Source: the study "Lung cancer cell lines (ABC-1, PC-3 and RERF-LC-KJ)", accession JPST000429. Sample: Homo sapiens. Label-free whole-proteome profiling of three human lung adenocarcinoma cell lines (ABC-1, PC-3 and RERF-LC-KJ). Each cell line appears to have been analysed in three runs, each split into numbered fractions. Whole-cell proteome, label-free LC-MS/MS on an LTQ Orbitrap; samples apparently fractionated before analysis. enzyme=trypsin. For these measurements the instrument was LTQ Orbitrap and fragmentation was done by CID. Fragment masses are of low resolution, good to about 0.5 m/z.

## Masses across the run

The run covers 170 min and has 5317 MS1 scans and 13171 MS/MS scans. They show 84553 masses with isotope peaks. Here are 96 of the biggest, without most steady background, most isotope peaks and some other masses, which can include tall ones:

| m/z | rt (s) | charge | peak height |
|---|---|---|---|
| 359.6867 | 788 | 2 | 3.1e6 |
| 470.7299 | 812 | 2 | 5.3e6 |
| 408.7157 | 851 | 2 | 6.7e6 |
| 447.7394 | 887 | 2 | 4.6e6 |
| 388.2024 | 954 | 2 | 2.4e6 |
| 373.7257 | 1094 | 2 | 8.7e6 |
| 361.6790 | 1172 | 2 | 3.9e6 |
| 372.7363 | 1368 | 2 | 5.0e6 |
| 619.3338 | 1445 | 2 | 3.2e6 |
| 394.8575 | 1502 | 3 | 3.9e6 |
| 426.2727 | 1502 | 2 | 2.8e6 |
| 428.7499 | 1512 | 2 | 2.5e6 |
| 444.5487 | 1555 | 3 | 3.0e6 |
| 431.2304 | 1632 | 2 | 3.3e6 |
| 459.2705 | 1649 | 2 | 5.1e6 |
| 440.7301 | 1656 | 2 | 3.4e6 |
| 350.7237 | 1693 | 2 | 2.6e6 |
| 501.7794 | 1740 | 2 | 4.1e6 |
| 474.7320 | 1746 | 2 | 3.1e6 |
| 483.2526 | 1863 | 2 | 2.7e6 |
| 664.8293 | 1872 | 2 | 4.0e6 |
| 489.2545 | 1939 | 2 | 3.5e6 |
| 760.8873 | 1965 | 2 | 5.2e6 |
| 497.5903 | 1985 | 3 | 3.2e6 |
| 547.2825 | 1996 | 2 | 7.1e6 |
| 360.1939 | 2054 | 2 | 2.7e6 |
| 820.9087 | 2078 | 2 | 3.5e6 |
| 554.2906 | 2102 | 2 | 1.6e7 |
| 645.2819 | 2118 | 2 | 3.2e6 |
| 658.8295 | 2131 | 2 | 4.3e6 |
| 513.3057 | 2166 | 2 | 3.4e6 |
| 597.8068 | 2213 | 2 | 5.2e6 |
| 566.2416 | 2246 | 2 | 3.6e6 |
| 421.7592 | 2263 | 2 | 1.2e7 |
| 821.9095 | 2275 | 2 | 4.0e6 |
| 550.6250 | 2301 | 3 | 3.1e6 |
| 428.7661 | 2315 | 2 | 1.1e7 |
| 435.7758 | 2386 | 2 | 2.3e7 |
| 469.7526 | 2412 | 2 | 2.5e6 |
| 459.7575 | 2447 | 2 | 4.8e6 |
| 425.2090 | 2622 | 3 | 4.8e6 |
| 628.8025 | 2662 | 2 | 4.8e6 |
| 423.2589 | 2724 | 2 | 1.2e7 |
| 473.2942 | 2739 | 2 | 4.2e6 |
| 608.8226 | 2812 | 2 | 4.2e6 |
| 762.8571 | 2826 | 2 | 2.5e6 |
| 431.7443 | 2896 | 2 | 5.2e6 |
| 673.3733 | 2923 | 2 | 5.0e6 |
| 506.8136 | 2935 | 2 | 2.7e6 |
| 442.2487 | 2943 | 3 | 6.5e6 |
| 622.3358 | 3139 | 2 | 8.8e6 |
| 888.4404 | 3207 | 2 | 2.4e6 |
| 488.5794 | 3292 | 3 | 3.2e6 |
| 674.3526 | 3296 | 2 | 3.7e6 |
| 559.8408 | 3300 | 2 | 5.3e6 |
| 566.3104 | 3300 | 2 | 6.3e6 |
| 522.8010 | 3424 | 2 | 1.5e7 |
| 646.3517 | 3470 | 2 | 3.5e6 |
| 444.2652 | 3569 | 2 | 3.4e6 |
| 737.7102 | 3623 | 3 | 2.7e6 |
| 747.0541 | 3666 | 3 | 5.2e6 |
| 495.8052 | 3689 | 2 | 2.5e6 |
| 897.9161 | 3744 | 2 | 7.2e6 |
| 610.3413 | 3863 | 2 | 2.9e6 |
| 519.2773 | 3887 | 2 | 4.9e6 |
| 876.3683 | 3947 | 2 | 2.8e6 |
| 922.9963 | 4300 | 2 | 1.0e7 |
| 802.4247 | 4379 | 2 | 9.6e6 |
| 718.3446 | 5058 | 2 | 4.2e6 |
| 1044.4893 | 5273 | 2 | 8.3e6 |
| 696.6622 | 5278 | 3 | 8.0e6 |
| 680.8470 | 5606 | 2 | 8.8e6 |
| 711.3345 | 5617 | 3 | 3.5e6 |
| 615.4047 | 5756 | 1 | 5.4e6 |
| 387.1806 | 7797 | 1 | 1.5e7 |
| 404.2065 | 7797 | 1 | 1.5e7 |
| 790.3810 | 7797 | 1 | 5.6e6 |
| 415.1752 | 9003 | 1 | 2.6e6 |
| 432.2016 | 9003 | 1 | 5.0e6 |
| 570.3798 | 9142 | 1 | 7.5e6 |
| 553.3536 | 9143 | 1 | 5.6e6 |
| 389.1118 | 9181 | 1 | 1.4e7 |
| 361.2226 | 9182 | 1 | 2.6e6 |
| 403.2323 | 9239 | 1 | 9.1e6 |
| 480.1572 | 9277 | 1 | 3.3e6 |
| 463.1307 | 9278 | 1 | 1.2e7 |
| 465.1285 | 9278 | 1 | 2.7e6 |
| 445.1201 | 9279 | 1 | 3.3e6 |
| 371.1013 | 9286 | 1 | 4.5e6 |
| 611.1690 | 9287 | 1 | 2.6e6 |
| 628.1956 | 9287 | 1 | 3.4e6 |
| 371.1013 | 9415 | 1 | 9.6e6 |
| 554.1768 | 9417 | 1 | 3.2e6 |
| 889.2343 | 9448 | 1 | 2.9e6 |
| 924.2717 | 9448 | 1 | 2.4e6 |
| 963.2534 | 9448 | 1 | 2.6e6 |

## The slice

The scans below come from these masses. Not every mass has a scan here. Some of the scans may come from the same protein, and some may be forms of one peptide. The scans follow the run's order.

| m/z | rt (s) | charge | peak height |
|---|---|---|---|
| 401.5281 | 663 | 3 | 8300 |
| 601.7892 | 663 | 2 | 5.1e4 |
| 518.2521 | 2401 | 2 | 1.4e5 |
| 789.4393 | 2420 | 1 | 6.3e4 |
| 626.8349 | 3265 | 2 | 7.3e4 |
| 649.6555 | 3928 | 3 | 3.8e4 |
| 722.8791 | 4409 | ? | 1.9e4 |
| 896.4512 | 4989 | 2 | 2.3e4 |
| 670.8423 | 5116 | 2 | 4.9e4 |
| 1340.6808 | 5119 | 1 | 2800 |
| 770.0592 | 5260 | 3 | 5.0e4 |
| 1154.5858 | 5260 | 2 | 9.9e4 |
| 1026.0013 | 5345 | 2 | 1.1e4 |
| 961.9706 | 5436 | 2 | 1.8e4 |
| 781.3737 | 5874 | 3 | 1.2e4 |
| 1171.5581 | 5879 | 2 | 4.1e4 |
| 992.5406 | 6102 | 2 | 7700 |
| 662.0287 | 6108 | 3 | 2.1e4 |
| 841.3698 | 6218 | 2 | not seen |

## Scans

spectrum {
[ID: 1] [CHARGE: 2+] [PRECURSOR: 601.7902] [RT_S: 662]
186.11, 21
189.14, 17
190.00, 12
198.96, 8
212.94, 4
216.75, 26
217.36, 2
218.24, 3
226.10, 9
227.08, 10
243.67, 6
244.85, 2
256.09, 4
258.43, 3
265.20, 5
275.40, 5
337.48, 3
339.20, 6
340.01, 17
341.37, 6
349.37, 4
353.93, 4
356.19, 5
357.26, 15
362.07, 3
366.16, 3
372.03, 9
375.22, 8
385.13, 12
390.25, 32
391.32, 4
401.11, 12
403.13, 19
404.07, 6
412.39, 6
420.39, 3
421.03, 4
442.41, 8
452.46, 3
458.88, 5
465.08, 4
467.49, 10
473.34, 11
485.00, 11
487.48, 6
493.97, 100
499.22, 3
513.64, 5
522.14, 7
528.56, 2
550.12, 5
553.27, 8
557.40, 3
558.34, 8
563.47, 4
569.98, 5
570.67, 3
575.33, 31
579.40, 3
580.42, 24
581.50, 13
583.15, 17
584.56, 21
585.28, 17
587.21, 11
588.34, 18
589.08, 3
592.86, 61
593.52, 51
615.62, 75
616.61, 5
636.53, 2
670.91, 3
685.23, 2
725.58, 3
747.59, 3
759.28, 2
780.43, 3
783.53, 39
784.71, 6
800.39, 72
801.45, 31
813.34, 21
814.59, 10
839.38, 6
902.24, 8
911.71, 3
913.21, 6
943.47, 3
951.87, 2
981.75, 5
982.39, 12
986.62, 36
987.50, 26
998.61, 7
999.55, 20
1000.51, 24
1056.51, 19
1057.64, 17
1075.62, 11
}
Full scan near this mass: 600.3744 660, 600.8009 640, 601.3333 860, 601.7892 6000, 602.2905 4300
Top hit: SEGEGKPQGEGK, 0.99
Protein: Transcription elongation factor A protein-like 3 (TCEAL3, Q969E4) (or a close relative)
What each peak is: 186.11 -> y2-H2O; 189.14 -> a2; 198.96 -> b2-H2O; 256.09 -> b3-H2O; 375.22 -> a4; 385.13 -> b4-H2O; 390.25 -> y4; 391.32 -> y4+i; 401.11 -> y8²⁺; 403.13 -> b4; 404.07 -> b4+i; 493.97 -> y10²⁺; 588.34 -> b6; 592.86 -> p-H2O²⁺; 615.62 -> y6; 616.61 -> y6+i; 685.23 -> b7; 800.39 -> y8; 801.45 -> y8+i; 813.34 -> b8; 982.39 -> b10-NH3; 986.62 -> y10; 987.50 -> y10+i; 999.55 -> b10; 1056.51 -> b11

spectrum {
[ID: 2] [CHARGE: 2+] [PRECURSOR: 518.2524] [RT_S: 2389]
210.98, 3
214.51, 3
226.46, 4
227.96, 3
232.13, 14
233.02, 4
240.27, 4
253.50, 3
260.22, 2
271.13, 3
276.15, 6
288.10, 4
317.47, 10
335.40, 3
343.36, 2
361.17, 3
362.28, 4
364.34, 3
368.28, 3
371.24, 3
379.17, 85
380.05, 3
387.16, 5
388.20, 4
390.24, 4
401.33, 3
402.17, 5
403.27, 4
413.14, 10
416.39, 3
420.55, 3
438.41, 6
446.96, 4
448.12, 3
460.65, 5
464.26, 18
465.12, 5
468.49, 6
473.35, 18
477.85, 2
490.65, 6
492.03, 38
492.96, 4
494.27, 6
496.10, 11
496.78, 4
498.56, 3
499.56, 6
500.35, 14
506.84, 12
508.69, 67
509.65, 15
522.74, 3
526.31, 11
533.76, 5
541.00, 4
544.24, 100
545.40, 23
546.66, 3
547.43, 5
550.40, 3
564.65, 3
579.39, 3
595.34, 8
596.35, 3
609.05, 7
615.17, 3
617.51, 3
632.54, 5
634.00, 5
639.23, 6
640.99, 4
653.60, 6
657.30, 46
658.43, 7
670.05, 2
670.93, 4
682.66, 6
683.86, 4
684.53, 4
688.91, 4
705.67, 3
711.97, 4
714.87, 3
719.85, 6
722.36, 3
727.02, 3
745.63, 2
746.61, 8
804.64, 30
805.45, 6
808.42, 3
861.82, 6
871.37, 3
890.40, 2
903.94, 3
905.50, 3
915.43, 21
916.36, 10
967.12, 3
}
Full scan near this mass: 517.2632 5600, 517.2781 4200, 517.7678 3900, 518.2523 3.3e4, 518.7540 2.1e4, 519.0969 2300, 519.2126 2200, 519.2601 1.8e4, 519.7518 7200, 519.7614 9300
Top hit: C[+71.0371]GFLPGNEK, 0.90
Protein: Proteasome activator complex subunit 2 (PSME2, Q9UL46)
What each peak is: 232.13 -> b2; 276.15 -> y2; 361.17 -> b3-H2O; 379.17 -> b3; 380.05 -> b3+i; 390.24 -> y3; 464.26 -> a4; 492.03 -> b4; 492.96 -> b4+i; 526.31 -> y5-H2O; 544.24 -> y5; 545.40 -> y5+i; 657.30 -> y6; 658.43 -> y6+i; 804.64 -> y7; 805.45 -> y7+i; 871.37 -> b8-H2O

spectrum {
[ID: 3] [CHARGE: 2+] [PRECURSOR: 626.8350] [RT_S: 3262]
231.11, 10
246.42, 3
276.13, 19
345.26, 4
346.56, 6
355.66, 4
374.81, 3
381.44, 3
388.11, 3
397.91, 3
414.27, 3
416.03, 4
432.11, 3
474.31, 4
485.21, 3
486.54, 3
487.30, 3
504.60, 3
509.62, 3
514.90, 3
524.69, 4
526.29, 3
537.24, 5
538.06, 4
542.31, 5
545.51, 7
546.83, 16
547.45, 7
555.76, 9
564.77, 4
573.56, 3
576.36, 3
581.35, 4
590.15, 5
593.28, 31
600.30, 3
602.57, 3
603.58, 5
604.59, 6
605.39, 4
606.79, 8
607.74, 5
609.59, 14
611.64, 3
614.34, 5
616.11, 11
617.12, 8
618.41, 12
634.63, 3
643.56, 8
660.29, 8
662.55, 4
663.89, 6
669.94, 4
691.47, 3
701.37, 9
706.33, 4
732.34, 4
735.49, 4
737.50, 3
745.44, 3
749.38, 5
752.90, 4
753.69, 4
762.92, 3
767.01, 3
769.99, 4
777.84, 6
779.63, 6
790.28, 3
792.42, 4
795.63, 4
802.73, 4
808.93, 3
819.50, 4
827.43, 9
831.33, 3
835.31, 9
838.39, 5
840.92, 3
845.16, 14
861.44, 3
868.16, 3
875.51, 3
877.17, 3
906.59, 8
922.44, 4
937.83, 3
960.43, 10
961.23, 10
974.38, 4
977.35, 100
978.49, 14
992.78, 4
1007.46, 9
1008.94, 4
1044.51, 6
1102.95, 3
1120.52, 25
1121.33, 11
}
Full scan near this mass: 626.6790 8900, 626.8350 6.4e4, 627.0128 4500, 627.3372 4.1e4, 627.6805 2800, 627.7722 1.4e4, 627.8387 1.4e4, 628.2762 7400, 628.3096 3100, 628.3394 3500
Top hit: FKPGYLEATLN, 0.99
Protein: Inorganic pyrophosphatase 2, mitochondrial (PPA2, Q9H2U2)
What each peak is: 276.13 -> b2; 345.26 -> a3; 593.28 -> b5; 660.29 -> y6; 706.33 -> b6; 835.31 -> b7; 960.43 -> y9-NH3; 977.35 -> y9; 978.49 -> y9+i; 1007.46 -> b9; 1120.52 -> b10; 1121.33 -> b10+i

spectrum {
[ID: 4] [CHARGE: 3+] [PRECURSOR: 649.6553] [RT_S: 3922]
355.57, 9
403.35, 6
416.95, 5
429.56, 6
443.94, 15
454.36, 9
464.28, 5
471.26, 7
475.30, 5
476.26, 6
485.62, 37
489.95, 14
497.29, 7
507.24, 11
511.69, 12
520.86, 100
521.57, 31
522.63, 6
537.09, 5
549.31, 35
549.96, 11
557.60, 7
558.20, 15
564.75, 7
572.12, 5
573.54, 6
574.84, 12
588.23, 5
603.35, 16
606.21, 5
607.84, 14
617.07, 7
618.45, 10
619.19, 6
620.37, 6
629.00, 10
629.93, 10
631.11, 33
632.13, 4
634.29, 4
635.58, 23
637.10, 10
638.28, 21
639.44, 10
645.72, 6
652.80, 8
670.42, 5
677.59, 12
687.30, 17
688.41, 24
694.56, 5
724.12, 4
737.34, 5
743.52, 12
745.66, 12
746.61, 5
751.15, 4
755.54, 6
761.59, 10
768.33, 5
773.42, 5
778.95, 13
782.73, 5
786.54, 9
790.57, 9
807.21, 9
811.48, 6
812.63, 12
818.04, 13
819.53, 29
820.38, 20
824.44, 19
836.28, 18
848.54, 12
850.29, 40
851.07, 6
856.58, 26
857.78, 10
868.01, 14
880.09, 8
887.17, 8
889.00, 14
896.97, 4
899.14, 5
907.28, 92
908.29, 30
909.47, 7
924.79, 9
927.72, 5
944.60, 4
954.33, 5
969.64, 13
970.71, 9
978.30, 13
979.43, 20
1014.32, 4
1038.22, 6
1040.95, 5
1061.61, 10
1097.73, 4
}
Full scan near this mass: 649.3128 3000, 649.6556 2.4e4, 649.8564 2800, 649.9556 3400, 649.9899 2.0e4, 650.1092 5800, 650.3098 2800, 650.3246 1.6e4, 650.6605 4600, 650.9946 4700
Top hit: (+42.01)-M(+15.99)WTFLGIATFTYFYK, 0.85
Protein: Squalene monooxygenase (SQLE, Q14534)
What each peak is: 454.36 -> b7²⁺; 485.62 -> y7²⁺; 489.95 -> b8²⁺; 520.86 -> y8²⁺; 737.34 -> b5; 786.54 -> y13²⁺; 819.53 -> b13²⁺; 907.28 -> b7; 908.29 -> b7+i; 969.64 -> y7; 970.71 -> y7+i

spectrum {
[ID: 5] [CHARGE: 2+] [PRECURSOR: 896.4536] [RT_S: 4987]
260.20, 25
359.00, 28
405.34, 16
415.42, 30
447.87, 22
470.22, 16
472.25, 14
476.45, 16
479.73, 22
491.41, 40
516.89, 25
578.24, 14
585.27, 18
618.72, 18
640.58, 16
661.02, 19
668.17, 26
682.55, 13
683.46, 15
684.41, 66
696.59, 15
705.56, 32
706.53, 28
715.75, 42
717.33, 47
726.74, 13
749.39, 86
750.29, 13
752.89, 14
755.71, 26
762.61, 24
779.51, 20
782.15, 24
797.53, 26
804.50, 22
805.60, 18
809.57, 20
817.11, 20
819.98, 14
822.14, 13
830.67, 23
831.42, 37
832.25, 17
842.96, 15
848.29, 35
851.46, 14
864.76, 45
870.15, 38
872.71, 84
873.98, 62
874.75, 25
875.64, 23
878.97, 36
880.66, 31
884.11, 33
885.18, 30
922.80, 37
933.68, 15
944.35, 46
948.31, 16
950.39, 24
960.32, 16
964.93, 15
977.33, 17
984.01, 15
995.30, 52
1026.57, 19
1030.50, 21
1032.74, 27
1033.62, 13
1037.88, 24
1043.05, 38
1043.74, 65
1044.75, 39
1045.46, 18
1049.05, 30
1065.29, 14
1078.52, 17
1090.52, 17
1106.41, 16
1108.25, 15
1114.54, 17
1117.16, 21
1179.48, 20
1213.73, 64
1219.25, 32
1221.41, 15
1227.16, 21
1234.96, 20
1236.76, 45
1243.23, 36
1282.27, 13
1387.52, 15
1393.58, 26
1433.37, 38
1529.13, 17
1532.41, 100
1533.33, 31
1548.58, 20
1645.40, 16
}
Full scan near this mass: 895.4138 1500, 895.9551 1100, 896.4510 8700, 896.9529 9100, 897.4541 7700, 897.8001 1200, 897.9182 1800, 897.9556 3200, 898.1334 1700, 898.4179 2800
Top hit: DKEPDVLFVGDSMVQL, 0.99
Protein: Platelet-activating factor acetylhydrolase IB subunit alpha2 (PAFAH1B2, P68402)
What each peak is: 260.20 -> y2; 359.00 -> y3; 470.22 -> b4; 585.27 -> b5; 684.41 -> b6; 717.33 -> b13²⁺; 749.39 -> y7; 750.29 -> y7+i; 797.53 -> b7; 848.29 -> y8; 944.35 -> b8; 977.33 -> y9-H2O; 995.30 -> y9; 1433.37 -> b13; 1532.41 -> b14; 1533.33 -> b14+i; 1548.58 -> y14

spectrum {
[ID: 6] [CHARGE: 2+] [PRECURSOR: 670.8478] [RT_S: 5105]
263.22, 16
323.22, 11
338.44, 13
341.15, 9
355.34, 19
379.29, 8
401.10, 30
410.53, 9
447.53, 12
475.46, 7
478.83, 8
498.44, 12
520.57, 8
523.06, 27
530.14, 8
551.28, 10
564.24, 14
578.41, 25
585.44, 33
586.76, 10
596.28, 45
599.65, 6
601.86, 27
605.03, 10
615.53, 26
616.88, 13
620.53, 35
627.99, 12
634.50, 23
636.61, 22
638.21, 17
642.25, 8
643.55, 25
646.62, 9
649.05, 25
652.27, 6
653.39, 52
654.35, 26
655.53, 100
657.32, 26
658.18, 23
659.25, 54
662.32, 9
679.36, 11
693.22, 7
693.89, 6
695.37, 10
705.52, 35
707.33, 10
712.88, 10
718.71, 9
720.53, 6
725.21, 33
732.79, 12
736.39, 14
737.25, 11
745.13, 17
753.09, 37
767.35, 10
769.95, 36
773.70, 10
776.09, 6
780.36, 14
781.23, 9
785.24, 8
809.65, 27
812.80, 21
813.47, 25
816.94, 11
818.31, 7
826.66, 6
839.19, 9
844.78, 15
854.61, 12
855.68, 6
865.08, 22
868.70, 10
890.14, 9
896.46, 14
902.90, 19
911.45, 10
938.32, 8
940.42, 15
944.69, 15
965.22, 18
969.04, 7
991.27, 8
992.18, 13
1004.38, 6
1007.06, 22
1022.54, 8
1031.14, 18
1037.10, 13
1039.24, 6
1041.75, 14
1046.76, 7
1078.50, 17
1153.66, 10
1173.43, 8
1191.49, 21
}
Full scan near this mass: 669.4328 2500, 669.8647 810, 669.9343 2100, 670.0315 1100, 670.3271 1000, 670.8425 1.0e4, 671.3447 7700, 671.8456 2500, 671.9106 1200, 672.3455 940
Top hit: SVDVTNTTFLLM, 0.85
Protein: Coatomer subunit epsilon (COPE, O14579)
What each peak is: 401.10 -> b4; 523.06 -> y4; 725.21 -> y6; 818.31 -> b8; 839.19 -> y7; 940.42 -> y8; 965.22 -> b9; 1039.24 -> y9; 1078.50 -> b10; 1173.43 -> b11-H2O; 1191.49 -> b11

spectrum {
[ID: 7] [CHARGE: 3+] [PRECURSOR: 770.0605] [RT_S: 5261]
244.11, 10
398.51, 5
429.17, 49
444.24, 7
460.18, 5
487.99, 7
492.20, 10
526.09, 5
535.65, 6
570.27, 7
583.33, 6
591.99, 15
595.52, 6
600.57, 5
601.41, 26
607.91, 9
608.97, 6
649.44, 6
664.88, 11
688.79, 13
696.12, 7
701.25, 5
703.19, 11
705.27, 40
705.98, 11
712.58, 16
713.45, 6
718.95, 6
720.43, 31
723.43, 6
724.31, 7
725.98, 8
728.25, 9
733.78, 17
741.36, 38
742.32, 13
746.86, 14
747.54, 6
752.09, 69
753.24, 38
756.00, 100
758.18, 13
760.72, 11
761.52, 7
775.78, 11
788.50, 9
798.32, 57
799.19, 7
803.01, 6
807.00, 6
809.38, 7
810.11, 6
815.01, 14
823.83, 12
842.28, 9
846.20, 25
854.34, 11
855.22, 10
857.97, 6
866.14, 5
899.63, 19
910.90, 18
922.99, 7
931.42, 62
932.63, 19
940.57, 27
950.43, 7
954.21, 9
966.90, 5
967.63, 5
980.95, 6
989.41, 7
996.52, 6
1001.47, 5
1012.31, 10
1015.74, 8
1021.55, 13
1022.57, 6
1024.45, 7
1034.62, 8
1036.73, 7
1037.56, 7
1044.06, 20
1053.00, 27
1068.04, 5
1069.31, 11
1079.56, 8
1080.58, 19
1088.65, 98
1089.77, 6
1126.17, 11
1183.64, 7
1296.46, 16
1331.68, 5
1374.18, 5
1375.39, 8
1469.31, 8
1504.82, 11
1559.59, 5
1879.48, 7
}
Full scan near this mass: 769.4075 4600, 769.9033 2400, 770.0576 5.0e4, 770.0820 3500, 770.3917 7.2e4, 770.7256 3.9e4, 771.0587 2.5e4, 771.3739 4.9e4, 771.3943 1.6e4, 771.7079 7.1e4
Top hit: MENILSGNPLLNLTGPSQPQAN, 0.90
Protein: Spliceosome-associated protein CWC15 homolog (CWC15, Q9P013)
What each peak is: 429.17 -> y4; 460.18 -> a4; 591.99 -> b11²⁺; 601.41 -> b5; 705.27 -> b13²⁺; 723.43 -> y7-H2O; 724.31 -> y7-NH3; 728.25 -> b7-NH3; 741.36 -> y7; 742.32 -> y7+i; 746.86 -> b14-H2O²⁺; 756.00 -> b14²⁺; 798.32 -> y8; 799.19 -> y8+i; 823.83 -> b16-H2O²⁺; 842.28 -> b8-NH3; 899.63 -> y9; 931.42 -> b18-H2O²⁺; 940.57 -> b18²⁺; 1012.31 -> y10; 1044.06 -> b20-H2O²⁺; 1053.00 -> b20²⁺; 1069.31 -> b10; 1079.56 -> b21-H2O²⁺; 1088.65 -> b21²⁺; 1296.46 -> b12

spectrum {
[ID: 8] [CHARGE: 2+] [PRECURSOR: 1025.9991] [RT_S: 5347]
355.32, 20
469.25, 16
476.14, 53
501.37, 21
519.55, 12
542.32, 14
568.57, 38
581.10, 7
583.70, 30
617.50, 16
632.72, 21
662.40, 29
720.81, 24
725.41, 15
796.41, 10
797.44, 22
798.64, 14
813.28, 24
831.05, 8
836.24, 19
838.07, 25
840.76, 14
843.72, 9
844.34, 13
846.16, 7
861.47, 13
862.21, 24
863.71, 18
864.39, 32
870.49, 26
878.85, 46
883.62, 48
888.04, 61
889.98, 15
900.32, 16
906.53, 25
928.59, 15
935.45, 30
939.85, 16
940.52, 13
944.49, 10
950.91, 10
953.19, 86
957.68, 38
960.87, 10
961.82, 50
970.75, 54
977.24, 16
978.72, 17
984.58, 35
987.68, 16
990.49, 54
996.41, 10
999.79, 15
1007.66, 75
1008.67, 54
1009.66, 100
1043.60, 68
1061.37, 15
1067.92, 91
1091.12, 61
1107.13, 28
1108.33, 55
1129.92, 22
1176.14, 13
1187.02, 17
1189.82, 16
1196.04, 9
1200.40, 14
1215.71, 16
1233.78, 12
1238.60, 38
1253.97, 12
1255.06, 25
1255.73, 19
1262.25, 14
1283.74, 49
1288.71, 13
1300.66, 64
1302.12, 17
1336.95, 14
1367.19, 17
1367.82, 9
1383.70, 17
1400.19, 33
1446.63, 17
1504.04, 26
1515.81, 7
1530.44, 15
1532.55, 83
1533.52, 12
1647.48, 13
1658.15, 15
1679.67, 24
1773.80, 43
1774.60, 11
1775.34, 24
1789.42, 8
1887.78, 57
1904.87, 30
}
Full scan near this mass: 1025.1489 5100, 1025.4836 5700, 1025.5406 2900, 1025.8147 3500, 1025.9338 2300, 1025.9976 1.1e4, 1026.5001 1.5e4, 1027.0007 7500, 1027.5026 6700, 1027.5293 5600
Against scan 5, this peptide measures about 259.09 Da heavier. The peaks in common include scan 5's b7, b8 and b14.
Top hit: DKEPDVLFVGDSMVQLMQ, 0.99
Protein: Platelet-activating factor acetylhydrolase IB subunit alpha2 (PAFAH1B2, P68402)
What each peak is: 355.32 -> b3-H2O; 501.37 -> y4-H2O; 797.44 -> b7; 798.64 -> b7+i; 836.24 -> y7; 944.49 -> b8; 953.19 -> b17²⁺; 1043.60 -> b9; 1215.71 -> b11; 1367.82 -> y12; 1515.81 -> b14-NH3; 1532.55 -> b14; 1533.52 -> b14+i; 1773.80 -> b16; 1774.60 -> b16+i; 1904.87 -> b17

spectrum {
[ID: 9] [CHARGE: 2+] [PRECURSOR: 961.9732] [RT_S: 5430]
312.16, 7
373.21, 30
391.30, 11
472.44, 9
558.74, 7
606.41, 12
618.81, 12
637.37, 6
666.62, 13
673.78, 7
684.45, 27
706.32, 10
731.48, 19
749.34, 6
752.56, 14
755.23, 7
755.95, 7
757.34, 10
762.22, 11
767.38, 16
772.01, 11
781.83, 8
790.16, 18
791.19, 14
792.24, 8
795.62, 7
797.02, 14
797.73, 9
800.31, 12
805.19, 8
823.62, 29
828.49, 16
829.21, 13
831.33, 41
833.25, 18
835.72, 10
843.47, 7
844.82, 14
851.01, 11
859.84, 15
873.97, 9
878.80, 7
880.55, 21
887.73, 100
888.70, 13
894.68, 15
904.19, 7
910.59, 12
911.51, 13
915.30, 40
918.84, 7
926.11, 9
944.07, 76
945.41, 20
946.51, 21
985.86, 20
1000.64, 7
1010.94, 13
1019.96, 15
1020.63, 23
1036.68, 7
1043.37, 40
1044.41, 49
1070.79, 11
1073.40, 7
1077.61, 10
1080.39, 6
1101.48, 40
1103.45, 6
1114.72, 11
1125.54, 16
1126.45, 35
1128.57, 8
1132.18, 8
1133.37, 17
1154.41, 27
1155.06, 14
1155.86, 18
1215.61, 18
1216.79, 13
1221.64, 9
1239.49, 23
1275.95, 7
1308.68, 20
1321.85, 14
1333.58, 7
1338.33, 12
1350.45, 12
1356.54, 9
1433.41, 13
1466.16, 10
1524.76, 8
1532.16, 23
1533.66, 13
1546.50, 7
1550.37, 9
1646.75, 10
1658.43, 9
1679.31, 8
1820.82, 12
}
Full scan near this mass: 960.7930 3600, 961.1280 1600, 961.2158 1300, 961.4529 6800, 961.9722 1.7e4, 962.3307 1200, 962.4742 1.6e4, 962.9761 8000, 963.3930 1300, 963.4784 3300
Against scan 8, this peptide measures about 128.05 Da lighter. Shared peaks include scan 8's b9 and b11. Shifted by that mass: scan 8's y12 to 1239.49 (y11 here).
Top hit: DKEPDVLFVGDSMVQLM, 0.99
Protein: Platelet-activating factor acetylhydrolase IB subunit alpha2 (PAFAH1B2, P68402)
What each peak is: 373.21 -> b3; 391.30 -> y3; 684.45 -> b6; 823.62 -> y7; 831.33 -> b15²⁺; 880.55 -> y8; 887.73 -> b16²⁺; 1043.37 -> b9; 1126.45 -> y10; 1215.61 -> b11; 1216.79 -> b11+i; 1221.64 -> y11-H2O; 1239.49 -> y11; 1533.66 -> y14-NH3

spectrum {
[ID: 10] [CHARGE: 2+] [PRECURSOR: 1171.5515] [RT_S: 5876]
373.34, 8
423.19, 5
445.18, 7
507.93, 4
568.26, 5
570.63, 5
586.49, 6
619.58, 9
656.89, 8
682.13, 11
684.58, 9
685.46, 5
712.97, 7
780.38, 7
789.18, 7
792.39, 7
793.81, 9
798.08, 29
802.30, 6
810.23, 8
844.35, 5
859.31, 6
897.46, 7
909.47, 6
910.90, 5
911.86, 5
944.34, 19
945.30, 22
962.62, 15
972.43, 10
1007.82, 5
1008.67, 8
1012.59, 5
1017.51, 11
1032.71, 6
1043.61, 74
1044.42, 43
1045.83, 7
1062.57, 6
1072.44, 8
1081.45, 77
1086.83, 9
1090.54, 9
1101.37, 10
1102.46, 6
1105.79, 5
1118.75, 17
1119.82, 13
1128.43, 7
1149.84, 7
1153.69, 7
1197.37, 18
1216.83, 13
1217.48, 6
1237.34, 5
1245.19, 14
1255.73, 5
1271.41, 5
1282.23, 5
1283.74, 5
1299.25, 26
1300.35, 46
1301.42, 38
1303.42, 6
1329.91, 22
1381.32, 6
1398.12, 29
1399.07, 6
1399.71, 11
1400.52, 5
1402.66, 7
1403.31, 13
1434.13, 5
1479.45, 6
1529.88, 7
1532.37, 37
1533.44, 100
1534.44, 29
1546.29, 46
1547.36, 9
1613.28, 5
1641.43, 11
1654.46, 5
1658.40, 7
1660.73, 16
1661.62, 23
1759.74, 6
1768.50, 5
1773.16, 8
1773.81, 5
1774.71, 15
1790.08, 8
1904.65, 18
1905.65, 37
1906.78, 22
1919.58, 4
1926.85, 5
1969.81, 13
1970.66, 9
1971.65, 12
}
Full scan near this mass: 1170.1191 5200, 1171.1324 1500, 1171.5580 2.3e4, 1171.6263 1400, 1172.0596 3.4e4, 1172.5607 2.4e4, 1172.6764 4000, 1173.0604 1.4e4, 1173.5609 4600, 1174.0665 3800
Against scan 8, the neutral mass is about 291.10 Da heavier. Shared peaks include scan 8's b8, b9, b14, b16 and b17.
Top hit: DKEPDVLFVGDSMVQLMQQY, 0.90
Protein: Platelet-activating factor acetylhydrolase IB subunit alpha2 (PAFAH1B2, P68402)
What each peak is: 682.13 -> y5; 780.38 -> b7-NH3; 810.23 -> y6; 909.47 -> y7; 944.34 -> b8; 1043.61 -> b9; 1044.42 -> b9+i; 1081.45 -> b19²⁺; 1197.37 -> b11-H2O; 1299.25 -> y11; 1532.37 -> b14; 1660.73 -> b15; 1773.81 -> b16; 1904.65 -> b17; 1969.81 -> y17; 1970.66 -> y17+i

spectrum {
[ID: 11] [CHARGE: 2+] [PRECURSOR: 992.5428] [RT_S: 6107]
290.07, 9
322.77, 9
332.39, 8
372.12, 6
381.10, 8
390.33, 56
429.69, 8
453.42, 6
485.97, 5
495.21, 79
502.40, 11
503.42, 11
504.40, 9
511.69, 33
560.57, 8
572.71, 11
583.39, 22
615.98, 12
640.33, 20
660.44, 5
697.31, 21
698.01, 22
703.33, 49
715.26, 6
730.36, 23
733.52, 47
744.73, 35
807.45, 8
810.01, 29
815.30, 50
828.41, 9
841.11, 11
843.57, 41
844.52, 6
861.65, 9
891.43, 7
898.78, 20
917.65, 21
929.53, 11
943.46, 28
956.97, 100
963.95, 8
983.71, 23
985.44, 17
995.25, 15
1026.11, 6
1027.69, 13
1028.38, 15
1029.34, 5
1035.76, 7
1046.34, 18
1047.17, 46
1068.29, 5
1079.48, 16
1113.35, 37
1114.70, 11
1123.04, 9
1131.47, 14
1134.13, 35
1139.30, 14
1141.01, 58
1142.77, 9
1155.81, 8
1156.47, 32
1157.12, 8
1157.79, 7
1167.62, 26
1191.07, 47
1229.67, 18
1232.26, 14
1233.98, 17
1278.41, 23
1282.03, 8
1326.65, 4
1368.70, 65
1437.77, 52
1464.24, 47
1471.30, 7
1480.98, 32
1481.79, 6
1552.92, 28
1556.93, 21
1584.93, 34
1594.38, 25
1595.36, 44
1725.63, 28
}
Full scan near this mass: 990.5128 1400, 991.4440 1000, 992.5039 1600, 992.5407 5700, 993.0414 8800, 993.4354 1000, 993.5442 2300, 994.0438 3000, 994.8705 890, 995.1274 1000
Top hit: TAEEVAGGIEAIVQLINTR, 0.99
Protein: Platelet-activating factor acetylhydrolase IB subunit alpha2 (PAFAH1B2, P68402)
What each peak is: 390.33 -> y3; 502.40 -> a5; 583.39 -> b6-H2O; 640.33 -> b7-H2O; 697.31 -> b8-H2O; 715.26 -> b8; 744.73 -> y6; 828.41 -> b9; 843.57 -> y7; 844.52 -> y7+i; 929.53 -> a10; 983.71 -> p-H2O²⁺; 1027.69 -> y9; 1028.38 -> b11; 1029.34 -> b11+i; 1156.47 -> y10; 1368.70 -> b14

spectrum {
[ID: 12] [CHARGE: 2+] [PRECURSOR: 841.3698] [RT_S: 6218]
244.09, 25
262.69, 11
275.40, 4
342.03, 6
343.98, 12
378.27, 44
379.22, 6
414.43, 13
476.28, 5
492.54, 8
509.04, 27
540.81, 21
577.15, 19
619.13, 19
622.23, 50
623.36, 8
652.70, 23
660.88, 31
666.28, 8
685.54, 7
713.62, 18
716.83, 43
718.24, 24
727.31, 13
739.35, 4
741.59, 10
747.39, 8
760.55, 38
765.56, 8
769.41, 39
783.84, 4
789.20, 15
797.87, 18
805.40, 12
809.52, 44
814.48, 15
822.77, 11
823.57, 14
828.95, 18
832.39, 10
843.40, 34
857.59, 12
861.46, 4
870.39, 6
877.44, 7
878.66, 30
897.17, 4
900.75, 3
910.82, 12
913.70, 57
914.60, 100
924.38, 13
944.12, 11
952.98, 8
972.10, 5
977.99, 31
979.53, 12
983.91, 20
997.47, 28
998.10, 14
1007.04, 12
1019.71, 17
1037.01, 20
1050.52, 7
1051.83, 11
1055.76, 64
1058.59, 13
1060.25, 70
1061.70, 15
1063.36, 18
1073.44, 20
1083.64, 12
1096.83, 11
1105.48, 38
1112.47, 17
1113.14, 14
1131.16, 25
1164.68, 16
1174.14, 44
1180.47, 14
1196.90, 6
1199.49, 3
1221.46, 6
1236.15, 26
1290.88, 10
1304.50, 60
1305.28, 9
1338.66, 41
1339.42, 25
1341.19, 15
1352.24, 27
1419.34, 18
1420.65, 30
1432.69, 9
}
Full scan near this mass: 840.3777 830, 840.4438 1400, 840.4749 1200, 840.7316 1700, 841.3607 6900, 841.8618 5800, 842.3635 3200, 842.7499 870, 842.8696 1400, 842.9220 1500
Top hit: DVEPEDPMFLMDPF, 0.99
Protein: Myeloid leukemia factor 2 (MLF2, Q15773)
What each peak is: 343.98 -> b3; 378.27 -> y3; 379.22 -> y3+i; 509.04 -> y4; 622.23 -> y5; 623.36 -> y5+i; 769.41 -> y6; 832.39 -> p-H2O²⁺; 979.53 -> y8-H2O; 997.47 -> y8; 1060.25 -> b9; 1112.47 -> y9; 1304.50 -> b11; 1338.66 -> y11

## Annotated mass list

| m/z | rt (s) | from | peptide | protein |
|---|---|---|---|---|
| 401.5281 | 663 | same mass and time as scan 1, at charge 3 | SEGEGKPQGEGK | TCEAL3 (or a close relative) |
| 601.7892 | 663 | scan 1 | SEGEGKPQGEGK | TCEAL3 (or a close relative) |
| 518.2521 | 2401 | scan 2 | C[+71.0371]GFLPGNEK | PSME2 |
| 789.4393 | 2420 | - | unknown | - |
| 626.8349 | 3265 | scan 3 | FKPGYLEATLN | PPA2 |
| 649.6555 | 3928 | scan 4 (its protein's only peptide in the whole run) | (+42.01)-M(+15.99)WTFLGIATFTYFYK | SQLE (rests on one peptide) |
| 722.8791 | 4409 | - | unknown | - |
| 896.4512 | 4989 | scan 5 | DKEPDVLFVGDSMVQL | PAFAH1B2 |
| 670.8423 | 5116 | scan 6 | SVDVTNTTFLLM | COPE |
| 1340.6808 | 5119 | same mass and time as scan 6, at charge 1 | SVDVTNTTFLLM | COPE |
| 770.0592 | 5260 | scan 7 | MENILSGNPLLNLTGPSQPQAN | CWC15 |
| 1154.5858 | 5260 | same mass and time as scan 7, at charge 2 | MENILSGNPLLNLTGPSQPQAN | CWC15 |
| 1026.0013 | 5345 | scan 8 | DKEPDVLFVGDSMVQLMQ | PAFAH1B2 |
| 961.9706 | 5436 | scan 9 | DKEPDVLFVGDSMVQLM | PAFAH1B2 |
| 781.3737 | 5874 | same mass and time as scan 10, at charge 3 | DKEPDVLFVGDSMVQLMQQY | PAFAH1B2 |
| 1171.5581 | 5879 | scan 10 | DKEPDVLFVGDSMVQLMQQY | PAFAH1B2 |
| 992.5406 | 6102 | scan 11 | TAEEVAGGIEAIVQLINTR | PAFAH1B2 |
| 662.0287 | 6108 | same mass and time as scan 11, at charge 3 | TAEEVAGGIEAIVQLINTR | PAFAH1B2 |
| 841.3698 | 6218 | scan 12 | DVEPEDPMFLMDPF | MLF2 |

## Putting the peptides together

- Scans 5, 8, 9, 10 and 11: 5 peptides of Platelet-activating factor acetylhydrolase IB subunit alpha2 (PAFAH1B2, P68402). These scans cover residues 37-56 and 110-128 of its 229 residues.